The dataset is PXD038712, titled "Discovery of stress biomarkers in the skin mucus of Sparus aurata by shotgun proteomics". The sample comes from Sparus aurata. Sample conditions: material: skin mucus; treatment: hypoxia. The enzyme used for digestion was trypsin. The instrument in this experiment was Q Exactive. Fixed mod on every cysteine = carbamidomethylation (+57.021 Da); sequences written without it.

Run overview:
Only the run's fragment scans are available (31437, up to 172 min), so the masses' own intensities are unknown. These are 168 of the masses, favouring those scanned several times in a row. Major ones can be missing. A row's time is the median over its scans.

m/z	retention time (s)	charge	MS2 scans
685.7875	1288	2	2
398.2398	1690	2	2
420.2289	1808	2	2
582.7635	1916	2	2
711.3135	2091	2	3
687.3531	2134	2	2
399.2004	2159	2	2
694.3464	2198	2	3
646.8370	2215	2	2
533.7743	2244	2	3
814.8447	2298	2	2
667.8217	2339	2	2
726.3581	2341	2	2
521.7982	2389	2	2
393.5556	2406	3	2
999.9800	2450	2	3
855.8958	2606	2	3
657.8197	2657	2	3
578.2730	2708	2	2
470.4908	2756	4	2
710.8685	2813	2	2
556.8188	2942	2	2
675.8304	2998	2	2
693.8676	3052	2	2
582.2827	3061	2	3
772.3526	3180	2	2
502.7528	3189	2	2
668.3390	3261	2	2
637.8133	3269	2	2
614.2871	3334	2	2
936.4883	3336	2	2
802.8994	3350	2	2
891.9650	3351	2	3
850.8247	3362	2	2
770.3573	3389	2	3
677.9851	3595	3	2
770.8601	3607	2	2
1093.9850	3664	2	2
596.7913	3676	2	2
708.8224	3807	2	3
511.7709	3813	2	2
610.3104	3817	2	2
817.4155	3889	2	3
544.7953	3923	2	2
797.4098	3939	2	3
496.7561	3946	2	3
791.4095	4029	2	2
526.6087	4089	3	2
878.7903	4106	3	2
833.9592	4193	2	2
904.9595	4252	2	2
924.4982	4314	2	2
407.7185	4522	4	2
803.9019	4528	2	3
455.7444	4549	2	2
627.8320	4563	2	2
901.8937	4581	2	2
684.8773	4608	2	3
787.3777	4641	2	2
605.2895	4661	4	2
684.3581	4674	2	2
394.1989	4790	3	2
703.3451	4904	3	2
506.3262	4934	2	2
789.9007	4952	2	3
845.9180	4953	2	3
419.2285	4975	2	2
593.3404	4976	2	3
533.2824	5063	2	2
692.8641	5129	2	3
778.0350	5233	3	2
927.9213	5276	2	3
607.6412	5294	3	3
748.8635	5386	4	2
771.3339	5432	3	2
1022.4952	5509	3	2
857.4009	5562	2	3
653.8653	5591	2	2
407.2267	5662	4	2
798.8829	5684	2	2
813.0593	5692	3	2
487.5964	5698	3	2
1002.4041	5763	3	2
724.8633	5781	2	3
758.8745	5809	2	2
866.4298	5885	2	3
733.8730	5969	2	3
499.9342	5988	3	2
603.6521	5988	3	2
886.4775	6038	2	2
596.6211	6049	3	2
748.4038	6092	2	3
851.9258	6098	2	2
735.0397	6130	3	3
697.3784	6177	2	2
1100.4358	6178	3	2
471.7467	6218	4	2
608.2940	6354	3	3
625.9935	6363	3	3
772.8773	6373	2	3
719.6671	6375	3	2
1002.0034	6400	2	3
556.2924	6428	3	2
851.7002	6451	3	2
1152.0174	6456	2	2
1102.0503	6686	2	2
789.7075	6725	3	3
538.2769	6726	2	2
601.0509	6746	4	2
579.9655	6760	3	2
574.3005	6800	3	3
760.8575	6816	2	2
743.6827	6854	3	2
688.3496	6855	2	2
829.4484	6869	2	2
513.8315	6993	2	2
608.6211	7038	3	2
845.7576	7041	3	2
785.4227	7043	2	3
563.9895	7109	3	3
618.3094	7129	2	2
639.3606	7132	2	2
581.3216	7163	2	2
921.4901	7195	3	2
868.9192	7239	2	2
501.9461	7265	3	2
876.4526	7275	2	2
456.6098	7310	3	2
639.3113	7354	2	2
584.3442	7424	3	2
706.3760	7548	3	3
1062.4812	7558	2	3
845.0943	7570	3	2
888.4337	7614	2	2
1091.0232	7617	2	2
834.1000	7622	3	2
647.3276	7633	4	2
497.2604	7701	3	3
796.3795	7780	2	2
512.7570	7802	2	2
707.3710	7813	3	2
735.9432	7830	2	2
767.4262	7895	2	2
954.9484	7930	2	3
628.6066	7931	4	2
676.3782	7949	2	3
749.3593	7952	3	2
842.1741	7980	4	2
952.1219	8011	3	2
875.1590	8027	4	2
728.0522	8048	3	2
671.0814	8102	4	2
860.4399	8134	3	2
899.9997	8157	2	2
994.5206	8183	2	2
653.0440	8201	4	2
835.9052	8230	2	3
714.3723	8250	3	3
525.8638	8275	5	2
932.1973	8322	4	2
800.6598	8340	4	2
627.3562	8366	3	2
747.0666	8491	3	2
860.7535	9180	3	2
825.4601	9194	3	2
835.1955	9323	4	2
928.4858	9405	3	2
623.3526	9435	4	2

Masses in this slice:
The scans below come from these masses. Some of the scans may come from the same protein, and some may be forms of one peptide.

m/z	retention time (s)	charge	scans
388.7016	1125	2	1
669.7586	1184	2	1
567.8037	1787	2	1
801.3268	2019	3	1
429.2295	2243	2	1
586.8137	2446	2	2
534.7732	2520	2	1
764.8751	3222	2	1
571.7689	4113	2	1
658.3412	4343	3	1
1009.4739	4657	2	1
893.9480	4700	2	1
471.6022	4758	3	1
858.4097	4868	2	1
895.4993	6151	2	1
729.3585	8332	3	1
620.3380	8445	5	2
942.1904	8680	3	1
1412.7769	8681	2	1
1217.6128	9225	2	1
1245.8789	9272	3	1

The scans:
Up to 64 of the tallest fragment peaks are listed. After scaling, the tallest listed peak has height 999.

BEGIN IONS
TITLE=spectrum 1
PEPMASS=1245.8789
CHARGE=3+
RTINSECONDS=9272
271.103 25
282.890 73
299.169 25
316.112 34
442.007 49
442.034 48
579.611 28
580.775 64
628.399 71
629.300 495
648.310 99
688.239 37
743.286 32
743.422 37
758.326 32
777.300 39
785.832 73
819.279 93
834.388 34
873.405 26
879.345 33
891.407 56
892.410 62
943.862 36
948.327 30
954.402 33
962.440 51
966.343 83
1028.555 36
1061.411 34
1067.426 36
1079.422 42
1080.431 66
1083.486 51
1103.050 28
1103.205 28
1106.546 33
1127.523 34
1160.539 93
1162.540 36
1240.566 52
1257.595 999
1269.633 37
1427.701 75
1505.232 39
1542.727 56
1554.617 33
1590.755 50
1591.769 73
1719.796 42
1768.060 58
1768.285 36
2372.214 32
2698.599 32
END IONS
Sequence: AEGDDEAMFIDETFCTALEYGLPPTAGWGMGIDR (confidence 90%)
From: Lysine--tRNA ligase (KARS1, A0A671XKX2)
Peak annotations: 1257.60 is y12, 629.30 is y12^2, 648.31 is y6, 819.28 is b8, 1160.54 is y11, 966.34 is b9, 1427.70 is y14, 1591.77 is y15 iso1, 580.78 is y11^2, 892.41 is y8 iso1, 891.41 is y8, 1240.57 is y12-NH3, 962.44 is y9, 1590.76 is y15, 1719.80 is y16, 1079.42 is b10, 688.24 is b7, 1768.29 is y32^2, 316.11 is int. DEA, 1061.41 is b10-H2O, 834.39 is y7, 948.33 is b9-H2O, 873.41 is y8-H2O

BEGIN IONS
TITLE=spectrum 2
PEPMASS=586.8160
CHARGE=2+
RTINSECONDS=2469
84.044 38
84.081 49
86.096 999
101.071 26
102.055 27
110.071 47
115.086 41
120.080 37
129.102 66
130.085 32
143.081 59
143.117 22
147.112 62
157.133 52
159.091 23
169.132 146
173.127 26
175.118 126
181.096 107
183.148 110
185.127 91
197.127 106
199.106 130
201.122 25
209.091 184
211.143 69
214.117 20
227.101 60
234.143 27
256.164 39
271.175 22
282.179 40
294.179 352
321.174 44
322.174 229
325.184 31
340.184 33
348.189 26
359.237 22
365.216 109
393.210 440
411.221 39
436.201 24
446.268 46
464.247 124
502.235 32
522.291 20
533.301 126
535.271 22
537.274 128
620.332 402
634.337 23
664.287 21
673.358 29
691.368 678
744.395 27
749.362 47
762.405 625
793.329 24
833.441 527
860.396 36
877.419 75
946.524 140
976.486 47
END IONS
Sequence: EPIAAASSSALR (confidence 99%)
From: Serotransferrin (Tf, F2YLA1)
Peak annotations: 86.10 is immonium L/I, 691.37 is y7, 762.41 is y8, 833.44 is y9, 393.21 is b4-H2O, 620.33 is y6, 322.17 is b3-H2O, 209.09 is b2-H2O, 946.52 is y10, 199.11 is a2, 175.12 is y1, 533.30 is y5, 464.25 is b5-H2O, 183.15 is int. PI-CO, 185.13 is int. IA, 211.14 is int. PI, 227.10 is b2, 143.08 is int. AA, 157.13 is int. IA-CO, 446.27 is y4, 115.09 is int. AA-CO, 282.18 is int. PIA, 256.16 is int. IAA, 411.22 is b4, 84.04 is immonium E-H2O, 340.18 is b3, 673.36 is y7-H2O, 744.40 is y8-H2O, 102.06 is a1, 359.24 is y3, 271.18 is y2-NH3, 522.29 is y11^2, 214.12 is int. AAA

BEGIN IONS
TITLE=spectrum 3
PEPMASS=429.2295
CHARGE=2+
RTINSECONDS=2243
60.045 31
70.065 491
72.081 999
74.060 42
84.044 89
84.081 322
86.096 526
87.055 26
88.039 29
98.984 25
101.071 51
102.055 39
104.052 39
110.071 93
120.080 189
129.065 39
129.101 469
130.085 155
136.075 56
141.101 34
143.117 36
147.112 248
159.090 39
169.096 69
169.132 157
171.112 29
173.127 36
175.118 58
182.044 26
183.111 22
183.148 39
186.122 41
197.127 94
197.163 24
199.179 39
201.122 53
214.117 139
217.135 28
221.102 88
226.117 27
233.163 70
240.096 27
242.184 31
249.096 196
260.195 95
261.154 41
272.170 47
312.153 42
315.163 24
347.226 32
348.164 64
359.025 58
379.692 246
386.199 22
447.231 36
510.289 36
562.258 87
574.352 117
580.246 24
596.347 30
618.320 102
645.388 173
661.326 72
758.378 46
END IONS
Sequence: VPVDWNK (confidence 90%); else (-17.03)-QHVYSLK (confidence 5%)
The fragments do not clearly separate these candidates.
From: Plastin-3 (PLS3, A0A671X3K8)
Peak annotations (first sequence): 72.08 is immonium V, 70.07 is immonium P, 129.10 is y1-H2O, 84.08 is immonium K-NH3, 147.11 is y1, 379.69 is y6^2, 169.13 is a2, 130.09 is y1-NH3, 197.13 is b2, 562.26 is y4, 661.33 is y5, 758.38 is y6, 312.15 is int. PVD, 261.15 is y2, 159.09 is immonium W, 447.23 is y3, 88.04 is immonium D, 87.06 is immonium N

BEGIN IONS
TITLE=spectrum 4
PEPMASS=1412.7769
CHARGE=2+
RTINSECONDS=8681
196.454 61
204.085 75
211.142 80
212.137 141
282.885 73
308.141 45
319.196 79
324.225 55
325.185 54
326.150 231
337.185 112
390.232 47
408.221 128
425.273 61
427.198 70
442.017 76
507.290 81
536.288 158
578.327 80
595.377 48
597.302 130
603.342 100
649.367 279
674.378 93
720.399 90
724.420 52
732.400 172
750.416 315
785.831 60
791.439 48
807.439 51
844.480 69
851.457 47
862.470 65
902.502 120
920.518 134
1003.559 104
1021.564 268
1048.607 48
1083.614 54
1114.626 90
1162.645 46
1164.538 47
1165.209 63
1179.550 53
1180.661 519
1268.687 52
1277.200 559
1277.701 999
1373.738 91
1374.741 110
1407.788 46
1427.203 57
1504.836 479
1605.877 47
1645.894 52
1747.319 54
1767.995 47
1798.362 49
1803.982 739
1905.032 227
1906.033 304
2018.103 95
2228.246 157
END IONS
Sequence: AVTPPMPLLTPTTPGGLPPAAAVAAAAATAK (confidence 90%)
From: Poly-U binding splicing factor b (PUF60, A0A671XYB3)
Peak annotations: 1277.70 is y28^2 iso1, 1803.98 is y21, 1277.20 is y28^2, 1180.66 is y14, 1504.84 is y18, 1906.03 is y22 iso1, 649.37 is int. PPMPLL, 1021.56 is b10, 326.15 is int. PPM, 1905.03 is y22, 536.29 is int. PPMPL, 2228.25 is y25, 920.52 is b9, 597.30 is b6, 408.22 is int. PPAAA, 902.50 is y21^2, 337.19 is int. PPAA, 1003.56 is b10-H2O, 603.34 is y7, 2018.10 is y23, 674.38 is y8, 1114.63 is y25^2, 507.29 is int. PPAAAV, 211.14 is int. PL, 319.20 is y3, 427.20 is int. TPPM, 844.48 is y10, 425.27 is int. PLLT, 324.23 is int. PLL, 1083.61 is y13, 325.19 is int. PGGL, 1268.69 is y28-NH3^2, 807.44 is b8, 390.23 is y4, 1605.88 is y19, 1162.65 is y14-H2O, 1407.79 is y17

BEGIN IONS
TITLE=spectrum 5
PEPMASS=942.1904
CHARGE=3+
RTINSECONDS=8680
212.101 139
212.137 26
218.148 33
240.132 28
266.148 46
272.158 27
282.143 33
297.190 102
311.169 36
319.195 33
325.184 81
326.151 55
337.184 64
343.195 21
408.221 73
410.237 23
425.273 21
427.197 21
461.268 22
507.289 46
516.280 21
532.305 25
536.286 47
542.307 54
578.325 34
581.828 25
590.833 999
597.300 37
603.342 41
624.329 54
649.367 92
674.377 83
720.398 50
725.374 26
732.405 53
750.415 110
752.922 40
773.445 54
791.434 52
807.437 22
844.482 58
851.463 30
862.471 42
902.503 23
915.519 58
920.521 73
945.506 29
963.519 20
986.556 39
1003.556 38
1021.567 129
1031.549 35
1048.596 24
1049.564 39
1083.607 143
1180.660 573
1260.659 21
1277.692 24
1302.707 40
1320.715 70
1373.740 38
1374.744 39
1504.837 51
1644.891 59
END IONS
Same neutral mass as scan 4, at another charge and at about the same time. The peaks in common include scan 4's y3, y7, y8, y10, y13, y14, y18 and y21^2.
Sequence: AVTPPMPLLTPTTPGGLPPAAAVAAAAATAK (confidence 99%)
From: Poly-U binding splicing factor b (PUF60, A0A671XYB3)
Peak annotations: 590.83 is y14^2, 1180.66 is y14, 1083.61 is y13, 212.10 is int. PGG, 1021.57 is b10, 649.37 is int. PPMPLL, 674.38 is y8, 325.18 is int. PGGL, 920.52 is b9, 408.22 is int. PPAAA, 1320.72 is b13, 337.18 is int. PPAA, 1644.89 is b17, 915.52 is y11, 844.48 is y10, 326.15 is int. PPM, 542.31 is y13^2, 773.45 is y9, 1504.84 is y18, 536.29 is int. PPMPL, 266.15 is int. PPA, 507.29 is int. PPAAAV, 603.34 is y7, 1302.71 is b13-H2O, 752.92 is y18^2, 986.56 is y12, 1003.56 is b10-H2O, 597.30 is b6, 311.17 is int. PAAA, 218.15 is y2, 319.20 is y3, 240.13 is int. PAA, 272.16 is b3, 581.83 is y14-H2O^2, 532.31 is y6, 410.24 is int. PAAAV, 902.50 is y21^2, 807.44 is b8, 461.27 is y5, 427.20 is int. TPPM, 425.27 is int. PLLT

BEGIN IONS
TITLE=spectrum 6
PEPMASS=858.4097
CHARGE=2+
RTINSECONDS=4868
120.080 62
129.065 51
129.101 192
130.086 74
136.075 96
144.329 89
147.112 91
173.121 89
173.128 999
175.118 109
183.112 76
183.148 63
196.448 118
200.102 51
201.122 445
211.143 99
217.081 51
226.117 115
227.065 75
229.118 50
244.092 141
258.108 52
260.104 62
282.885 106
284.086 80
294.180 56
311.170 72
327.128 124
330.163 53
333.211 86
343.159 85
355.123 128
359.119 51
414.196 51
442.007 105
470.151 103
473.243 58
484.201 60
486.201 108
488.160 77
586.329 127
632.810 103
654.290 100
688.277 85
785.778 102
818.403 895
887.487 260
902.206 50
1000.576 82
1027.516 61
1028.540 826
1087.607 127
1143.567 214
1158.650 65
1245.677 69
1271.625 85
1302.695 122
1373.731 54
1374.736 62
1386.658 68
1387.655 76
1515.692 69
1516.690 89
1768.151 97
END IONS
Sequence: TVEDGADPLPQMESVK (confidence 99%)
From: Protein phosphatase 1E (PPM1E, A0A671ULI0)
Peak annotations: 173.13 is a2, 818.40 is y7, 1028.54 is y9, 201.12 is b2, 1143.57 is y10, 129.10 is y1-H2O, 244.09 is int. DGA, 226.12 is int. PQ, 486.20 is int. PQME, 211.14 is int. PL, 147.11 is y1, 1516.69 is y14 iso1, 333.21 is y3, 1271.63 is y12, 688.28 is b7, 183.11 is b2-H2O, 1387.66 is y13 iso1, 130.09 is y1-NH3, 1515.69 is y14, 1386.66 is y13, 183.15 is int. PL-CO, 260.10 is int. QM, 484.20 is b5-H2O, 330.16 is b3, 217.08 is int. ES, 129.07 is int. GA, 359.12 is int. DGAD, 229.12 is int. VE

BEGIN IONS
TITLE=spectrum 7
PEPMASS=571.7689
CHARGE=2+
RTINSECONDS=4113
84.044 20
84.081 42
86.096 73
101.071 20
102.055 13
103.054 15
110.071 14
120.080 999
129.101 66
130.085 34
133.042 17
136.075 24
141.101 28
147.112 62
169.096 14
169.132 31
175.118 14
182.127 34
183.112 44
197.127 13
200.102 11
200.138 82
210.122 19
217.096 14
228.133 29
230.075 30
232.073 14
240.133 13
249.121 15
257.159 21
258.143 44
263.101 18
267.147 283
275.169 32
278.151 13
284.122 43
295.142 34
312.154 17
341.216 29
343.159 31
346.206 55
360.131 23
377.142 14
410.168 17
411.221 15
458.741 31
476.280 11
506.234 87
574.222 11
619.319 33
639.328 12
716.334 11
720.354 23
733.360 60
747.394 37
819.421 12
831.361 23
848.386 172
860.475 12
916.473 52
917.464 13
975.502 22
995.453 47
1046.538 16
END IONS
Sequence: FFDNLCAQK (confidence 99%)
From: Lysine--tRNA ligase (KARS1, A0A671XKX2)
Peak annotations: 120.08 is immonium F, 267.15 is a2, 848.39 is y7, 506.23 is y4, 200.14 is int. NL-CO, 86.10 is immonium L/I, 129.10 is y1-H2O, 147.11 is y1, 733.36 is y6, 346.21 is y3, 995.45 is y8, 258.14 is y2-NH3, 84.08 is immonium K-NH3, 130.09 is y1-NH3, 295.14 is b2, 619.32 is y5, 275.17 is y2, 343.16 is int. DNL, 230.08 is int. DN, 228.13 is int. NL, 831.36 is y7-NH3, 360.13 is int. CAQ, 257.16 is y2-H2O, 84.04 is immonium Q-NH3, 101.07 is immonium Q, 263.10 is int. FD, 410.17 is b3, 133.04 is immonium C(cam), 377.14 is int. FDN, 232.07 is int. CA, 716.33 is y6-NH3, 200.10 is int. AQ

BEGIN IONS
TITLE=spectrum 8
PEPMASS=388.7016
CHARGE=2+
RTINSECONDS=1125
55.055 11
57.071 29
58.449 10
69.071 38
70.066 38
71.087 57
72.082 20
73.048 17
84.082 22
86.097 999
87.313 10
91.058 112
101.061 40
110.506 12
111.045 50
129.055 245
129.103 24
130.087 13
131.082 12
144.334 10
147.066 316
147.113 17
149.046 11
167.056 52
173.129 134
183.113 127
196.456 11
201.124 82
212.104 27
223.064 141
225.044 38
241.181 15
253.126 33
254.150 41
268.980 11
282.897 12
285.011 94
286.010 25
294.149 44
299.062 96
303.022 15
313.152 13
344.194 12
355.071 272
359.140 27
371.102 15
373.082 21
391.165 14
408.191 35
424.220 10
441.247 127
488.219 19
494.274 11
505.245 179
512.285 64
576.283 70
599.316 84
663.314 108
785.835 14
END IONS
Sequence: ISAPNM(+15.99)K (confidence 99%)
From: Structural maintenance of chromosomes protein (SMC1A, A0A671XB76)
Peak annotations: 86.10 is immonium L/I, 505.25 is y4, 173.13 is a2, 441.25 is y4-CH4SO, 183.11 is b2-H2O, 663.31 is y6, 599.32 is y6-CH4SO, 201.12 is b2, 576.28 is y5, 512.29 is y5-CH4SO, 294.15 is y2, 254.15 is b3-H2O, 70.07 is immonium P, 408.19 is y3, 253.13 is y4^2, 359.14 is int. PNM(+15.99), 212.10 is int. PN, 129.10 is y1-H2O, 84.08 is immonium K-NH3, 488.22 is y4-NH3, 147.11 is y1, 391.17 is y3-NH3, 130.09 is y1-NH3, 344.19 is y3-CH4SO

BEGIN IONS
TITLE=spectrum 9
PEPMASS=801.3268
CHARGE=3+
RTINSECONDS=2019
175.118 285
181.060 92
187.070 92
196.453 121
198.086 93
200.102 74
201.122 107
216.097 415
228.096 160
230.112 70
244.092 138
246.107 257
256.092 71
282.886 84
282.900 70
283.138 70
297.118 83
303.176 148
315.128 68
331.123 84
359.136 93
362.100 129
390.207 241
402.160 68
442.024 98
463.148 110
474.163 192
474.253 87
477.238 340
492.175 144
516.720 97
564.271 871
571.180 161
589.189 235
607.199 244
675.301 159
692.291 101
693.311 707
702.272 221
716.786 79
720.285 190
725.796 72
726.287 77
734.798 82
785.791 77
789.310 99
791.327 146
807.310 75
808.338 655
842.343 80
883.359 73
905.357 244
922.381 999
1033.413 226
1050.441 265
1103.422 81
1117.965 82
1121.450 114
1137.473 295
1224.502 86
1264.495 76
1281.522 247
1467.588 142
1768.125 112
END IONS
Sequence: SGTMDDISQGEGSSQNDESSSQR (confidence 99%)
From: Structural maintenance of chromosomes protein (SMC1A, A0A671XB76)
Peak annotations: 922.38 is y8, 564.27 is y5, 693.31 is y6, 808.34 is y7, 216.10 is int. SQ, 477.24 is y4, 1137.47 is y10, 175.12 is y1, 1050.44 is y9, 246.11 is b3, 1281.52 is y12, 905.36 is y8-NH3, 607.20 is b6, 390.21 is y3, 589.19 is b6-H2O, 1033.41 is y9-NH3, 702.27 is b7-H2O, 474.16 is b5-H2O, 720.29 is b7, 228.10 is b3-H2O, 675.30 is y6-H2O, 303.18 is y2, 492.18 is b5, 1467.59 is y14, 244.09 is int. GEG, 362.10 is int. MDD, 463.15 is int. TMDD, 201.12 is int. IS, 692.29 is a7, 789.31 is b8-H2O, 516.72 is y9-H2O^2, 359.14 is b4-H2O, 198.09 is int. SQ-H2O, 187.07 is int. GE, 1224.50 is y11, 331.12 is int. GEGS, 297.12 is int. QGE-H2O, 1103.42 is b11-H2O, 1264.50 is y12-NH3, 807.31 is b8, 402.16 is int. SQGE, 315.13 is int. QGE

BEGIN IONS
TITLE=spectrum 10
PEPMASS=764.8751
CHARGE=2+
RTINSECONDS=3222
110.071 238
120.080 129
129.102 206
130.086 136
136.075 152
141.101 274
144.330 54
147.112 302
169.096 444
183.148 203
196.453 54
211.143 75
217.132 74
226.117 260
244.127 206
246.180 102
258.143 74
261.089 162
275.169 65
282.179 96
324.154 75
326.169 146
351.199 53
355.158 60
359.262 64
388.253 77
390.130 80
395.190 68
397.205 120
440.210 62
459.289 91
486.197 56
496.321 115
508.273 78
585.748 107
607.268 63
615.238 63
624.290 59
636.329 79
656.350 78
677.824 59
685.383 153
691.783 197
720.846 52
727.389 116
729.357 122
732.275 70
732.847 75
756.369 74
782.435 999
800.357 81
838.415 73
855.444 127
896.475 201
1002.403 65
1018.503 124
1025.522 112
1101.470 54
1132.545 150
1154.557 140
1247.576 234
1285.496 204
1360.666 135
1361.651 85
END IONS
Sequence: APIDNYQACHLVK (confidence 90%)
From: Serotransferrin (Tf, F2YLA1)
Peak annotations: 169.10 is b2, 147.11 is y1, 141.10 is a2, 110.07 is immonium H, 1247.58 is y10, 129.10 is y1-H2O, 183.15 is int. PI-CO, 136.08 is immonium Y, 1132.55 is y9, 326.17 is int. PID, 130.09 is y1-NH3, 1360.67 is y11, 855.44 is y7, 1018.50 is y8, 729.36 is y12^2, 397.21 is b4, 727.39 is y6, 496.32 is y4, 585.75 is b10^2, 246.18 is y2, 282.18 is b3, 656.35 is y5, 211.14 is int. PI, 756.37 is parent-NH3^2, 838.42 is y7-NH3, 359.26 is y3, 440.21 is int. PIDN, 624.29 is y10^2, 720.85 is y12-NH3^2

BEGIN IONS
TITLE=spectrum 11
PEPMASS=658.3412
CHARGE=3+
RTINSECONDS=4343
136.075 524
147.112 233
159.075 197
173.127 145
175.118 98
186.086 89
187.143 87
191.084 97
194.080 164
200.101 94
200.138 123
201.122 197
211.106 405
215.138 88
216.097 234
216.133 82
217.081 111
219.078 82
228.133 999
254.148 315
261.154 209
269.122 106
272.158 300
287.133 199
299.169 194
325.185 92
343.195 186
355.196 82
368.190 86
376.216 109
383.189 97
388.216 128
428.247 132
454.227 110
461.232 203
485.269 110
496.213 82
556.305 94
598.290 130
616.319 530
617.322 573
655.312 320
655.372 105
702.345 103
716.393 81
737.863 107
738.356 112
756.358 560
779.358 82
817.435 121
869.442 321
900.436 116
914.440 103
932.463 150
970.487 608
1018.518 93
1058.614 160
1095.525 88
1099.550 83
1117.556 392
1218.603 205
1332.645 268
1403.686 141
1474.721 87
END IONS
Sequence: VQASLAANTFTITGHAENK (confidence 99%)
From: a variant or close relative of Transcription factor BTF3 (BTF3, A0A671VZR6)
Peak annotations: 228.13 is b2, 970.49 is y9, 756.36 is y7, 211.11 is b2-NH3, 1117.56 is y10, 869.44 is y8, 655.31 is y6, 254.15 is int. ASL-H2O, 272.16 is int. ASL, 1332.65 is y12, 216.10 is int. NT, 147.11 is y1, 261.15 is y2, 1218.60 is y11, 461.23 is y4, 287.13 is int. QAS, 201.12 is int. SL, 159.08 is int. AS, 299.17 is b3, 343.20 is int. ASLA, 173.13 is int. SL-CO, 1403.69 is y13, 598.29 is y5, 200.14 is a2, 737.86 is y14^2, 269.12 is int. QAS-H2O, 702.35 is y13^2, 200.10 is int. QA, 186.09 is int. AN, 215.14 is int. TI, 1474.72 is y14, 187.14 is int. TI-CO, 368.19 is b4-H2O, 1099.55 is y10-H2O

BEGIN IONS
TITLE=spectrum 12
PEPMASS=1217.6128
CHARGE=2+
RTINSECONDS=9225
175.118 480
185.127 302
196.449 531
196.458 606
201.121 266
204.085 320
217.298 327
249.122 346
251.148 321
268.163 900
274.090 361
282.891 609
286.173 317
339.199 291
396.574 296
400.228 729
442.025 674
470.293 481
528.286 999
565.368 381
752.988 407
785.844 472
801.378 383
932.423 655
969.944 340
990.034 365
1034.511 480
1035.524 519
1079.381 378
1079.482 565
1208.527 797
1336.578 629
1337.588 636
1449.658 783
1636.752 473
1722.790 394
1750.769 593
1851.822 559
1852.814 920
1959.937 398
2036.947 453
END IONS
Sequence: ALTLALTDWLQEFMSADQPGAR (confidence 98%)
From: protein O-GlcNAcase (ogal, A0A671TJV9)
Peak annotations: 528.29 is y5, 1852.81 is y16 iso1, 268.16 is b3-H2O, 1208.53 is y11, 1449.66 is y13, 400.23 is y4, 932.42 is y9, 1337.59 is y12 iso1, 1336.58 is y12, 1750.77 is y15, 1079.48 is y10, 1851.82 is y16, 470.29 is b5, 175.12 is y1, 801.38 is y8, 565.37 is b6-H2O, 286.17 is b3, 185.13 is b2

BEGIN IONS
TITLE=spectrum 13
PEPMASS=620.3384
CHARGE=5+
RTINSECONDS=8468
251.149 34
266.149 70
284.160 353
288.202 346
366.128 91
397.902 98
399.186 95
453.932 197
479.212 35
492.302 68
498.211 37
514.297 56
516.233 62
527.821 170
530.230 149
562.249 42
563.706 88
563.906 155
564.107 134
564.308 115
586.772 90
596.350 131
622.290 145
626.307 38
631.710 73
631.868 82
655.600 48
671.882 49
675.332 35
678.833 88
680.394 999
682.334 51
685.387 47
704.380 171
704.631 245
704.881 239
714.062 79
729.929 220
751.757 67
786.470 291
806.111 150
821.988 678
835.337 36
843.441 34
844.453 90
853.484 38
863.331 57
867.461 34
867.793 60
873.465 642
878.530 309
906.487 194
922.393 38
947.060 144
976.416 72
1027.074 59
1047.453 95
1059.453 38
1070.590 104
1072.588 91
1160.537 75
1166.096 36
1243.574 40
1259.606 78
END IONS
Sequence: SPVPVSDYLSCHLALVPAHAIVTRPEIR (confidence 99%)
From: Serotransferrin (Tf, F2YLA1)
Peak annotations: 680.39 is y12^2, 821.99 is y15^2, 873.47 is y23^3, 284.16 is b3, 288.20 is y2, 878.53 is y16^2, 786.47 is y14^2, 729.93 is y13^2, 453.93 is y12^3, 906.49 is y24^3, 527.82 is y9^2, 563.91 is y25^5 iso1, 806.11 is y21^3, 947.06 is y17^2, 564.11 is y25^5 iso2, 596.35 is y10^2, 564.31 is y25^5 iso3, 1070.59 is y19^2, 397.90 is y10^3, 399.19 is int. PVSD, 366.13 is int. SDY, 844.45 is y22^3, 563.71 is y25^5, 631.87 is y11^2, 714.06 is y19^3, 631.71 is y17^3, 266.15 is b3-H2O, 492.30 is y8^2, 751.76 is y20^3, 1027.07 is y18^2, 514.30 is y4, 682.33 is b7, 671.88 is y12-NH3^2, 562.25 is int. PVSDY, 853.48 is y7-NH3, 498.21 is int. LSCH, 675.33 is int. PVSDYL, 479.21 is int. SDYL, 251.15 is int. HL

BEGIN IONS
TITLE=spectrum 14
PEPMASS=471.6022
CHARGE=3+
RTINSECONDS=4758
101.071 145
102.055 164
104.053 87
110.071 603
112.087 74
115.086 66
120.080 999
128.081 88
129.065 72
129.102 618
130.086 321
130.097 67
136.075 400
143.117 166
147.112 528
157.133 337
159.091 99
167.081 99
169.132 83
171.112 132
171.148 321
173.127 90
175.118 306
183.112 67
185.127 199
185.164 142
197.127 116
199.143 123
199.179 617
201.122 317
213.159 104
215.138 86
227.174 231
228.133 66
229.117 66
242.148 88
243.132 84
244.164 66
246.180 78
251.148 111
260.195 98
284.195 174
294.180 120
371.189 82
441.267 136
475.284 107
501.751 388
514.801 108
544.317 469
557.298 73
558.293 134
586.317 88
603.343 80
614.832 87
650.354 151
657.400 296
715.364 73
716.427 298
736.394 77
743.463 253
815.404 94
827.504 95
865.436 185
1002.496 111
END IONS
Sequence: IAILHENFQTVK (confidence 99%)
From: Dynein light intermediate chain (DYNC1LI1, A0A671YG44)
Peak annotations: 120.08 is immonium F, 129.10 is y1-H2O, 110.07 is immonium H, 147.11 is y1, 501.75 is y8^2, 157.13 is a2, 130.09 is y1-NH3, 185.13 is b2, 865.44 is y7, 102.06 is immonium E, 650.35 is y11^2, 101.07 is immonium Q, 558.29 is y9^2, 1002.50 is y8, 475.28 is y4, 614.83 is y10^2, 246.18 is y2, 736.39 is y6

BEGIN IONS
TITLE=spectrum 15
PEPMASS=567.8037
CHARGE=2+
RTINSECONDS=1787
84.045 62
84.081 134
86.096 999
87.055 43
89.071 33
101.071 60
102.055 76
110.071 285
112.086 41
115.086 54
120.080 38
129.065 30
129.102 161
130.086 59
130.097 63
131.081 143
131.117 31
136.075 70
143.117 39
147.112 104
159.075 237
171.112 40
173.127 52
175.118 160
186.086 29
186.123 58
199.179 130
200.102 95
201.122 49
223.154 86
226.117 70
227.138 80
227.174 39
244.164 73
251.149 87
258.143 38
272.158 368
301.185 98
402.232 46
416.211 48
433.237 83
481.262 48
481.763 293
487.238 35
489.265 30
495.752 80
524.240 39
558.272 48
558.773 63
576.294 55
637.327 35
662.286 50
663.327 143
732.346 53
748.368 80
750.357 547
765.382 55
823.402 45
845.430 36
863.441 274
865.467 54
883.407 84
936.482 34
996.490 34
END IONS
Sequence: SALLSSSSTGPK (confidence 99%)
From: Dynein light intermediate chain (DYNC1LI1, A0A671YG44)
Peak annotations: 86.10 is immonium L/I, 750.36 is y8, 272.16 is b3, 863.44 is y9, 159.08 is b2, 129.10 is y1-H2O, 131.08 is a2, 663.33 is y7, 84.08 is immonium K-NH3, 199.18 is int. LL-CO, 147.11 is y1, 301.19 is y3, 227.14 is y2-NH3, 244.16 is y2, 130.09 is y1-NH3, 576.29 is y6, 732.35 is y8-H2O, 173.13 is int. LS-CO, 201.12 is int. LS, 402.23 is y4, 227.17 is int. LL, 845.43 is y9-H2O, 489.27 is y5

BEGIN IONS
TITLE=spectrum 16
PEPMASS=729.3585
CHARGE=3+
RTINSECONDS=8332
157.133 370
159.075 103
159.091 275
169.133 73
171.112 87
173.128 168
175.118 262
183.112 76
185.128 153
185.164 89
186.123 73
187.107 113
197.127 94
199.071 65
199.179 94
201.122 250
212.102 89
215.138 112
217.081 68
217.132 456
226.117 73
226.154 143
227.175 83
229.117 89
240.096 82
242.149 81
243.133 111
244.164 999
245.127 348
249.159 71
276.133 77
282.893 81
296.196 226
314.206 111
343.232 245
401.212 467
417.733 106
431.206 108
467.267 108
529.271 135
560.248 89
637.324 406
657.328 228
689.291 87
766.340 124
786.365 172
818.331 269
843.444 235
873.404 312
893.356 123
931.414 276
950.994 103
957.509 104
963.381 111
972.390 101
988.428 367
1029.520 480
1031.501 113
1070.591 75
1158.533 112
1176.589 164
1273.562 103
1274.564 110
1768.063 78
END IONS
Sequence: LSLISWNVDGLDSEQQPER (confidence 90%)
From: Tyrosyl-DNA phosphodiesterase 2 (TDP2, A0A671Z057)
Peak annotations: 401.21 is y3, 988.43 is y8, 873.40 is y7, 159.09 is immonium W, 175.12 is y1, 201.12 is b2, 657.33 is y5, 296.20 is b3-H2O, 786.37 is y6, 173.13 is a2, 529.27 is y4, 1158.53 is y10, 314.21 is b3, 1274.56 is y11 iso1, 1273.56 is y11, 183.11 is b2-H2O

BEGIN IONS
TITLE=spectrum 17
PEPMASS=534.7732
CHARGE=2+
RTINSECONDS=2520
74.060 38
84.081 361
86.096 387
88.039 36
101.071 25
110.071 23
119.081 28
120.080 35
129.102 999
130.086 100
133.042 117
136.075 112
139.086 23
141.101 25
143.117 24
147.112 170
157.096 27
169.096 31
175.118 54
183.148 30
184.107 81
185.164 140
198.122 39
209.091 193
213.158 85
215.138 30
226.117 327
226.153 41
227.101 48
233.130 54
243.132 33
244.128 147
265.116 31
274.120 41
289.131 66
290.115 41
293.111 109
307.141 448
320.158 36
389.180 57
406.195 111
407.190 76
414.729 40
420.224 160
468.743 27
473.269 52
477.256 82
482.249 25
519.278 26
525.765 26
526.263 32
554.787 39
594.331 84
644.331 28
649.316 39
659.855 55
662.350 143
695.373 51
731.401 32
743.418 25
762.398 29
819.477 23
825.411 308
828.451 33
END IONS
Sequence: DKYELLCK (confidence 99%)
From: Serotransferrin (Tf, F2YLA1)
Peak annotations: 129.10 is y1-H2O, 307.14 is y2, 86.10 is immonium L/I, 84.08 is immonium K-NH3, 226.12 is b2-H2O, 825.41 is y6, 147.11 is y1, 420.22 is y3, 244.13 is b2, 662.35 is y5, 133.04 is immonium C(cam), 136.08 is immonium Y, 406.20 is int. YEL, 293.11 is int. YE, 130.09 is y1-NH3, 477.26 is y7^2, 407.19 is b3, 289.13 is y2-H2O, 389.18 is b3-H2O, 227.10 is b2-NH3, 274.12 is int. LC, 290.12 is y2-NH3, 649.32 is b5, 88.04 is a1, 243.13 is int. EL, 526.26 is parent-H2O^2 iso1, 265.12 is int. YE-CO, 215.14 is int. EL-CO, 762.40 is b6, 468.74 is y7-NH3^2, 519.28 is int. YELL, 525.77 is parent-H2O^2

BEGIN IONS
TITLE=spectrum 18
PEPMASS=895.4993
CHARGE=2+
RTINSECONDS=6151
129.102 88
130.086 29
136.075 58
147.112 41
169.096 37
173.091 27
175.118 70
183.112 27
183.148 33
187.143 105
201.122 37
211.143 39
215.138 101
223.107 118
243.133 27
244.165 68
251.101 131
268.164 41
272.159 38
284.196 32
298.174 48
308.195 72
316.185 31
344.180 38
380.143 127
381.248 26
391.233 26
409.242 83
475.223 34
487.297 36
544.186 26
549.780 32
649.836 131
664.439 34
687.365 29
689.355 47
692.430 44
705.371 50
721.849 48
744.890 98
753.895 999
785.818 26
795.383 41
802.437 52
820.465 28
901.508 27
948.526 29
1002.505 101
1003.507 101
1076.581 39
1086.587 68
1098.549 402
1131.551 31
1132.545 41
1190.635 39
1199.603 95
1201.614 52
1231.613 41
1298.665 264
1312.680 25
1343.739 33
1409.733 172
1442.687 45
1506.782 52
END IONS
Sequence: LGLPPLTPEQQEALQR (confidence 90%)
From: Poly-U binding splicing factor b (PUF60, A0A671XYB3)
Peak annotations: 753.90 is y13^2, 1098.55 is y9, 1409.73 is y12, 187.14 is int. LT-CO, 215.14 is int. LT, 744.89 is y13-H2O^2, 1199.60 is y10, 409.24 is int. PPLT, 308.20 is int. LPP, 175.12 is y1, 1506.78 is y13, 705.37 is y12^2, 692.43 is b7, 268.16 is int. GLP, 211.14 is int. LP, 487.30 is y4, 664.44 is a7, 183.15 is int. LP-CO, 549.78 is y9^2, 284.20 is b3, 381.25 is b4, 1312.68 is y11

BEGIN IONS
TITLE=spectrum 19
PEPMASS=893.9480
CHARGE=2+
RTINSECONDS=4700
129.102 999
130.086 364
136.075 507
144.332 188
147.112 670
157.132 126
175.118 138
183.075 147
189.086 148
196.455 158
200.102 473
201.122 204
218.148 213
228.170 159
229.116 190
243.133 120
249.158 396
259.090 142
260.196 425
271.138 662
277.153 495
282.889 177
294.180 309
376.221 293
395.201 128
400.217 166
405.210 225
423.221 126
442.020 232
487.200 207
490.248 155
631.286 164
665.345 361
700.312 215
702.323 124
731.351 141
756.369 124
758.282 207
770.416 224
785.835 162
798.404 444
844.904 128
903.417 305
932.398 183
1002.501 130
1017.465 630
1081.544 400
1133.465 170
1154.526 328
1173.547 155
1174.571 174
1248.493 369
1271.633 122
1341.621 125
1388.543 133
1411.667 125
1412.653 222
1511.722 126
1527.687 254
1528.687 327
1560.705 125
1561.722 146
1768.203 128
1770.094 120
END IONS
Sequence: IYVASVHPDLSDDDIK (confidence 99%)
From: Poly-U binding splicing factor b (PUF60, A0A671XYB3)
Peak annotations: 129.10 is y1-H2O, 147.11 is y1, 1017.47 is y9, 136.08 is immonium Y, 277.15 is b2, 260.20 is y2, 249.16 is a2, 130.09 is y1-NH3, 1154.53 is y10, 1528.69 is b14 iso1, 376.22 is b3, 1527.69 is b14, 770.42 is b7, 1412.65 is b13, 490.25 is y4, 395.20 is int. ASVH, 1411.67 is y13

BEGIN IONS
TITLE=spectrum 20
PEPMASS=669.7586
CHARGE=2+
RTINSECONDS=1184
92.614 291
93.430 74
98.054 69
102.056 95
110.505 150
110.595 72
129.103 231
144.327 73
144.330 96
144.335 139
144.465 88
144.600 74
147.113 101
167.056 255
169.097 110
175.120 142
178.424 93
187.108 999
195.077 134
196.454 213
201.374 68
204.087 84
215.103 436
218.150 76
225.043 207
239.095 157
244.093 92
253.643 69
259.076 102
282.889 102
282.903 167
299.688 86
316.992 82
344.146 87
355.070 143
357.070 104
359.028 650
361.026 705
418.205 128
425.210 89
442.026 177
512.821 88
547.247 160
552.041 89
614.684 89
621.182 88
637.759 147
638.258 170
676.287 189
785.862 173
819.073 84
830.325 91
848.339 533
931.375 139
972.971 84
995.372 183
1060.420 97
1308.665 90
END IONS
Sequence: DVEM(+15.99)GDEEQDR (confidence 99%)
From: protein O-GlcNAcase (ogal, A0A671TJV9)
Peak annotations: 187.11 is a2, 848.34 is y7, 215.10 is b2, 676.29 is y5, 995.37 is y8, 638.26 is parent-CH4SO^2 iso1, 547.25 is y4, 637.76 is parent-CH4SO^2, 175.12 is y1, 931.38 is y8-CH4SO, 418.21 is y3, 1060.42 is y9-CH4SO, 102.06 is immonium E, 830.33 is y7-H2O, 344.15 is b3

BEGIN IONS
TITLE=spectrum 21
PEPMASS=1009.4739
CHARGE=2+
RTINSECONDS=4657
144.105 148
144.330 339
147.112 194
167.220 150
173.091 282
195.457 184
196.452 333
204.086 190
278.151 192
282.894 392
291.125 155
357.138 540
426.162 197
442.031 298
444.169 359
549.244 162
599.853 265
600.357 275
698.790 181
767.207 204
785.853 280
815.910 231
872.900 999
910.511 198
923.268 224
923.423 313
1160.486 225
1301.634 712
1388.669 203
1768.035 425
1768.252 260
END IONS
Sequence: TATPGSDSPGQAVEAEEIMK (confidence 90%)
From: CTD small phosphatase like 2 (CTDSPL2, A0A671W9V1)
Peak annotations: 872.90 is y17^2, 1301.63 is y12, 357.14 is int. PGSD, 444.17 is int. PGSDS, 923.42 is y18^2, 173.09 is b2, 1388.67 is y13, 147.11 is y1, 278.15 is y2

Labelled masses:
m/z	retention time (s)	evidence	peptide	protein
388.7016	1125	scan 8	ISAPNM(+15.99)K	SMC1A
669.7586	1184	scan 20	DVEM(+15.99)GDEEQDR	ogal
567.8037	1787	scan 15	SALLSSSSTGPK	DYNC1LI1
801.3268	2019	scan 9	SGTMDDISQGEGSSQNDESSSQR	SMC1A
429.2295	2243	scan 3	VPVDWNK	PLS3
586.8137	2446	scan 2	EPIAAASSSALR	Serotransferrin (F2YLA1)
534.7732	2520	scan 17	DKYELLCK	Serotransferrin (F2YLA1)
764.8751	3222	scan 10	APIDNYQACHLVK	Serotransferrin (F2YLA1)
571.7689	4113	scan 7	FFDNLCAQK	KARS1
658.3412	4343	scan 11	VQASLAANTFTITGHAENK	a variant or close relative of BTF3
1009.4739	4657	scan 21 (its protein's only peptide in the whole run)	TATPGSDSPGQAVEAEEIMK	CTDSPL2 (rests on one peptide)
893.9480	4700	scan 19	IYVASVHPDLSDDDIK	PUF60
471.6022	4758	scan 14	IAILHENFQTVK	DYNC1LI1
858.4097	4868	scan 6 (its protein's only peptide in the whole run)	TVEDGADPLPQMESVK	PPM1E (rests on one peptide)
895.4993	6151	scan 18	LGLPPLTPEQQEALQR	PUF60
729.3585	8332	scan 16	LSLISWNVDGLDSEQQPER	TDP2
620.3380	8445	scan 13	SPVPVSDYLSCHLALVPAHAIVTRPEIR	Serotransferrin (F2YLA1)
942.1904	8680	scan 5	AVTPPMPLLTPTTPGGLPPAAAVAAAAATAK	PUF60
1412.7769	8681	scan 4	AVTPPMPLLTPTTPGGLPPAAAVAAAAATAK	PUF60
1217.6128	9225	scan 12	ALTLALTDWLQEFMSADQPGAR	ogal
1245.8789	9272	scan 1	AEGDDEAMFIDETFCTALEYGLPPTAGWGMGIDR	KARS1

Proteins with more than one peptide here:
- Scans 1 and 7: 2 peptides of Lysine--tRNA ligase (KARS1, A0A671XKX2). These scans cover residues 442-450 and 540-573 of its 609 residues.
- Scans 2, 10, 13 and 17: 4 peptides of Serotransferrin (Tf, F2YLA1). These scans cover residues 228-235, 240-252, 330-341 and 574-601 of its 691 residues.
- Scans 4, 5, 18 and 19: 3 peptides of Poly-U binding splicing factor b (PUF60, A0A671XYB3). These scans cover residues 48-63, 222-237 and 296-326 of its 550 residues.
- Scans 8 and 9: 2 peptides of Structural maintenance of chromosomes protein (SMC1A, A0A671XB76). These scans cover residues 944-966 and 1019-1025 of its 1231 residues.
- Scans 12 and 20: 2 peptides of protein O-GlcNAcase (ogal, A0A671TJV9). These scans cover residues 301-311 and 318-339 of its 694 residues.
- Scans 14 and 15: 2 peptides of Dynein light intermediate chain (DYNC1LI1, A0A671YG44). These scans cover residues 7-18 and 314-325 of its 494 residues.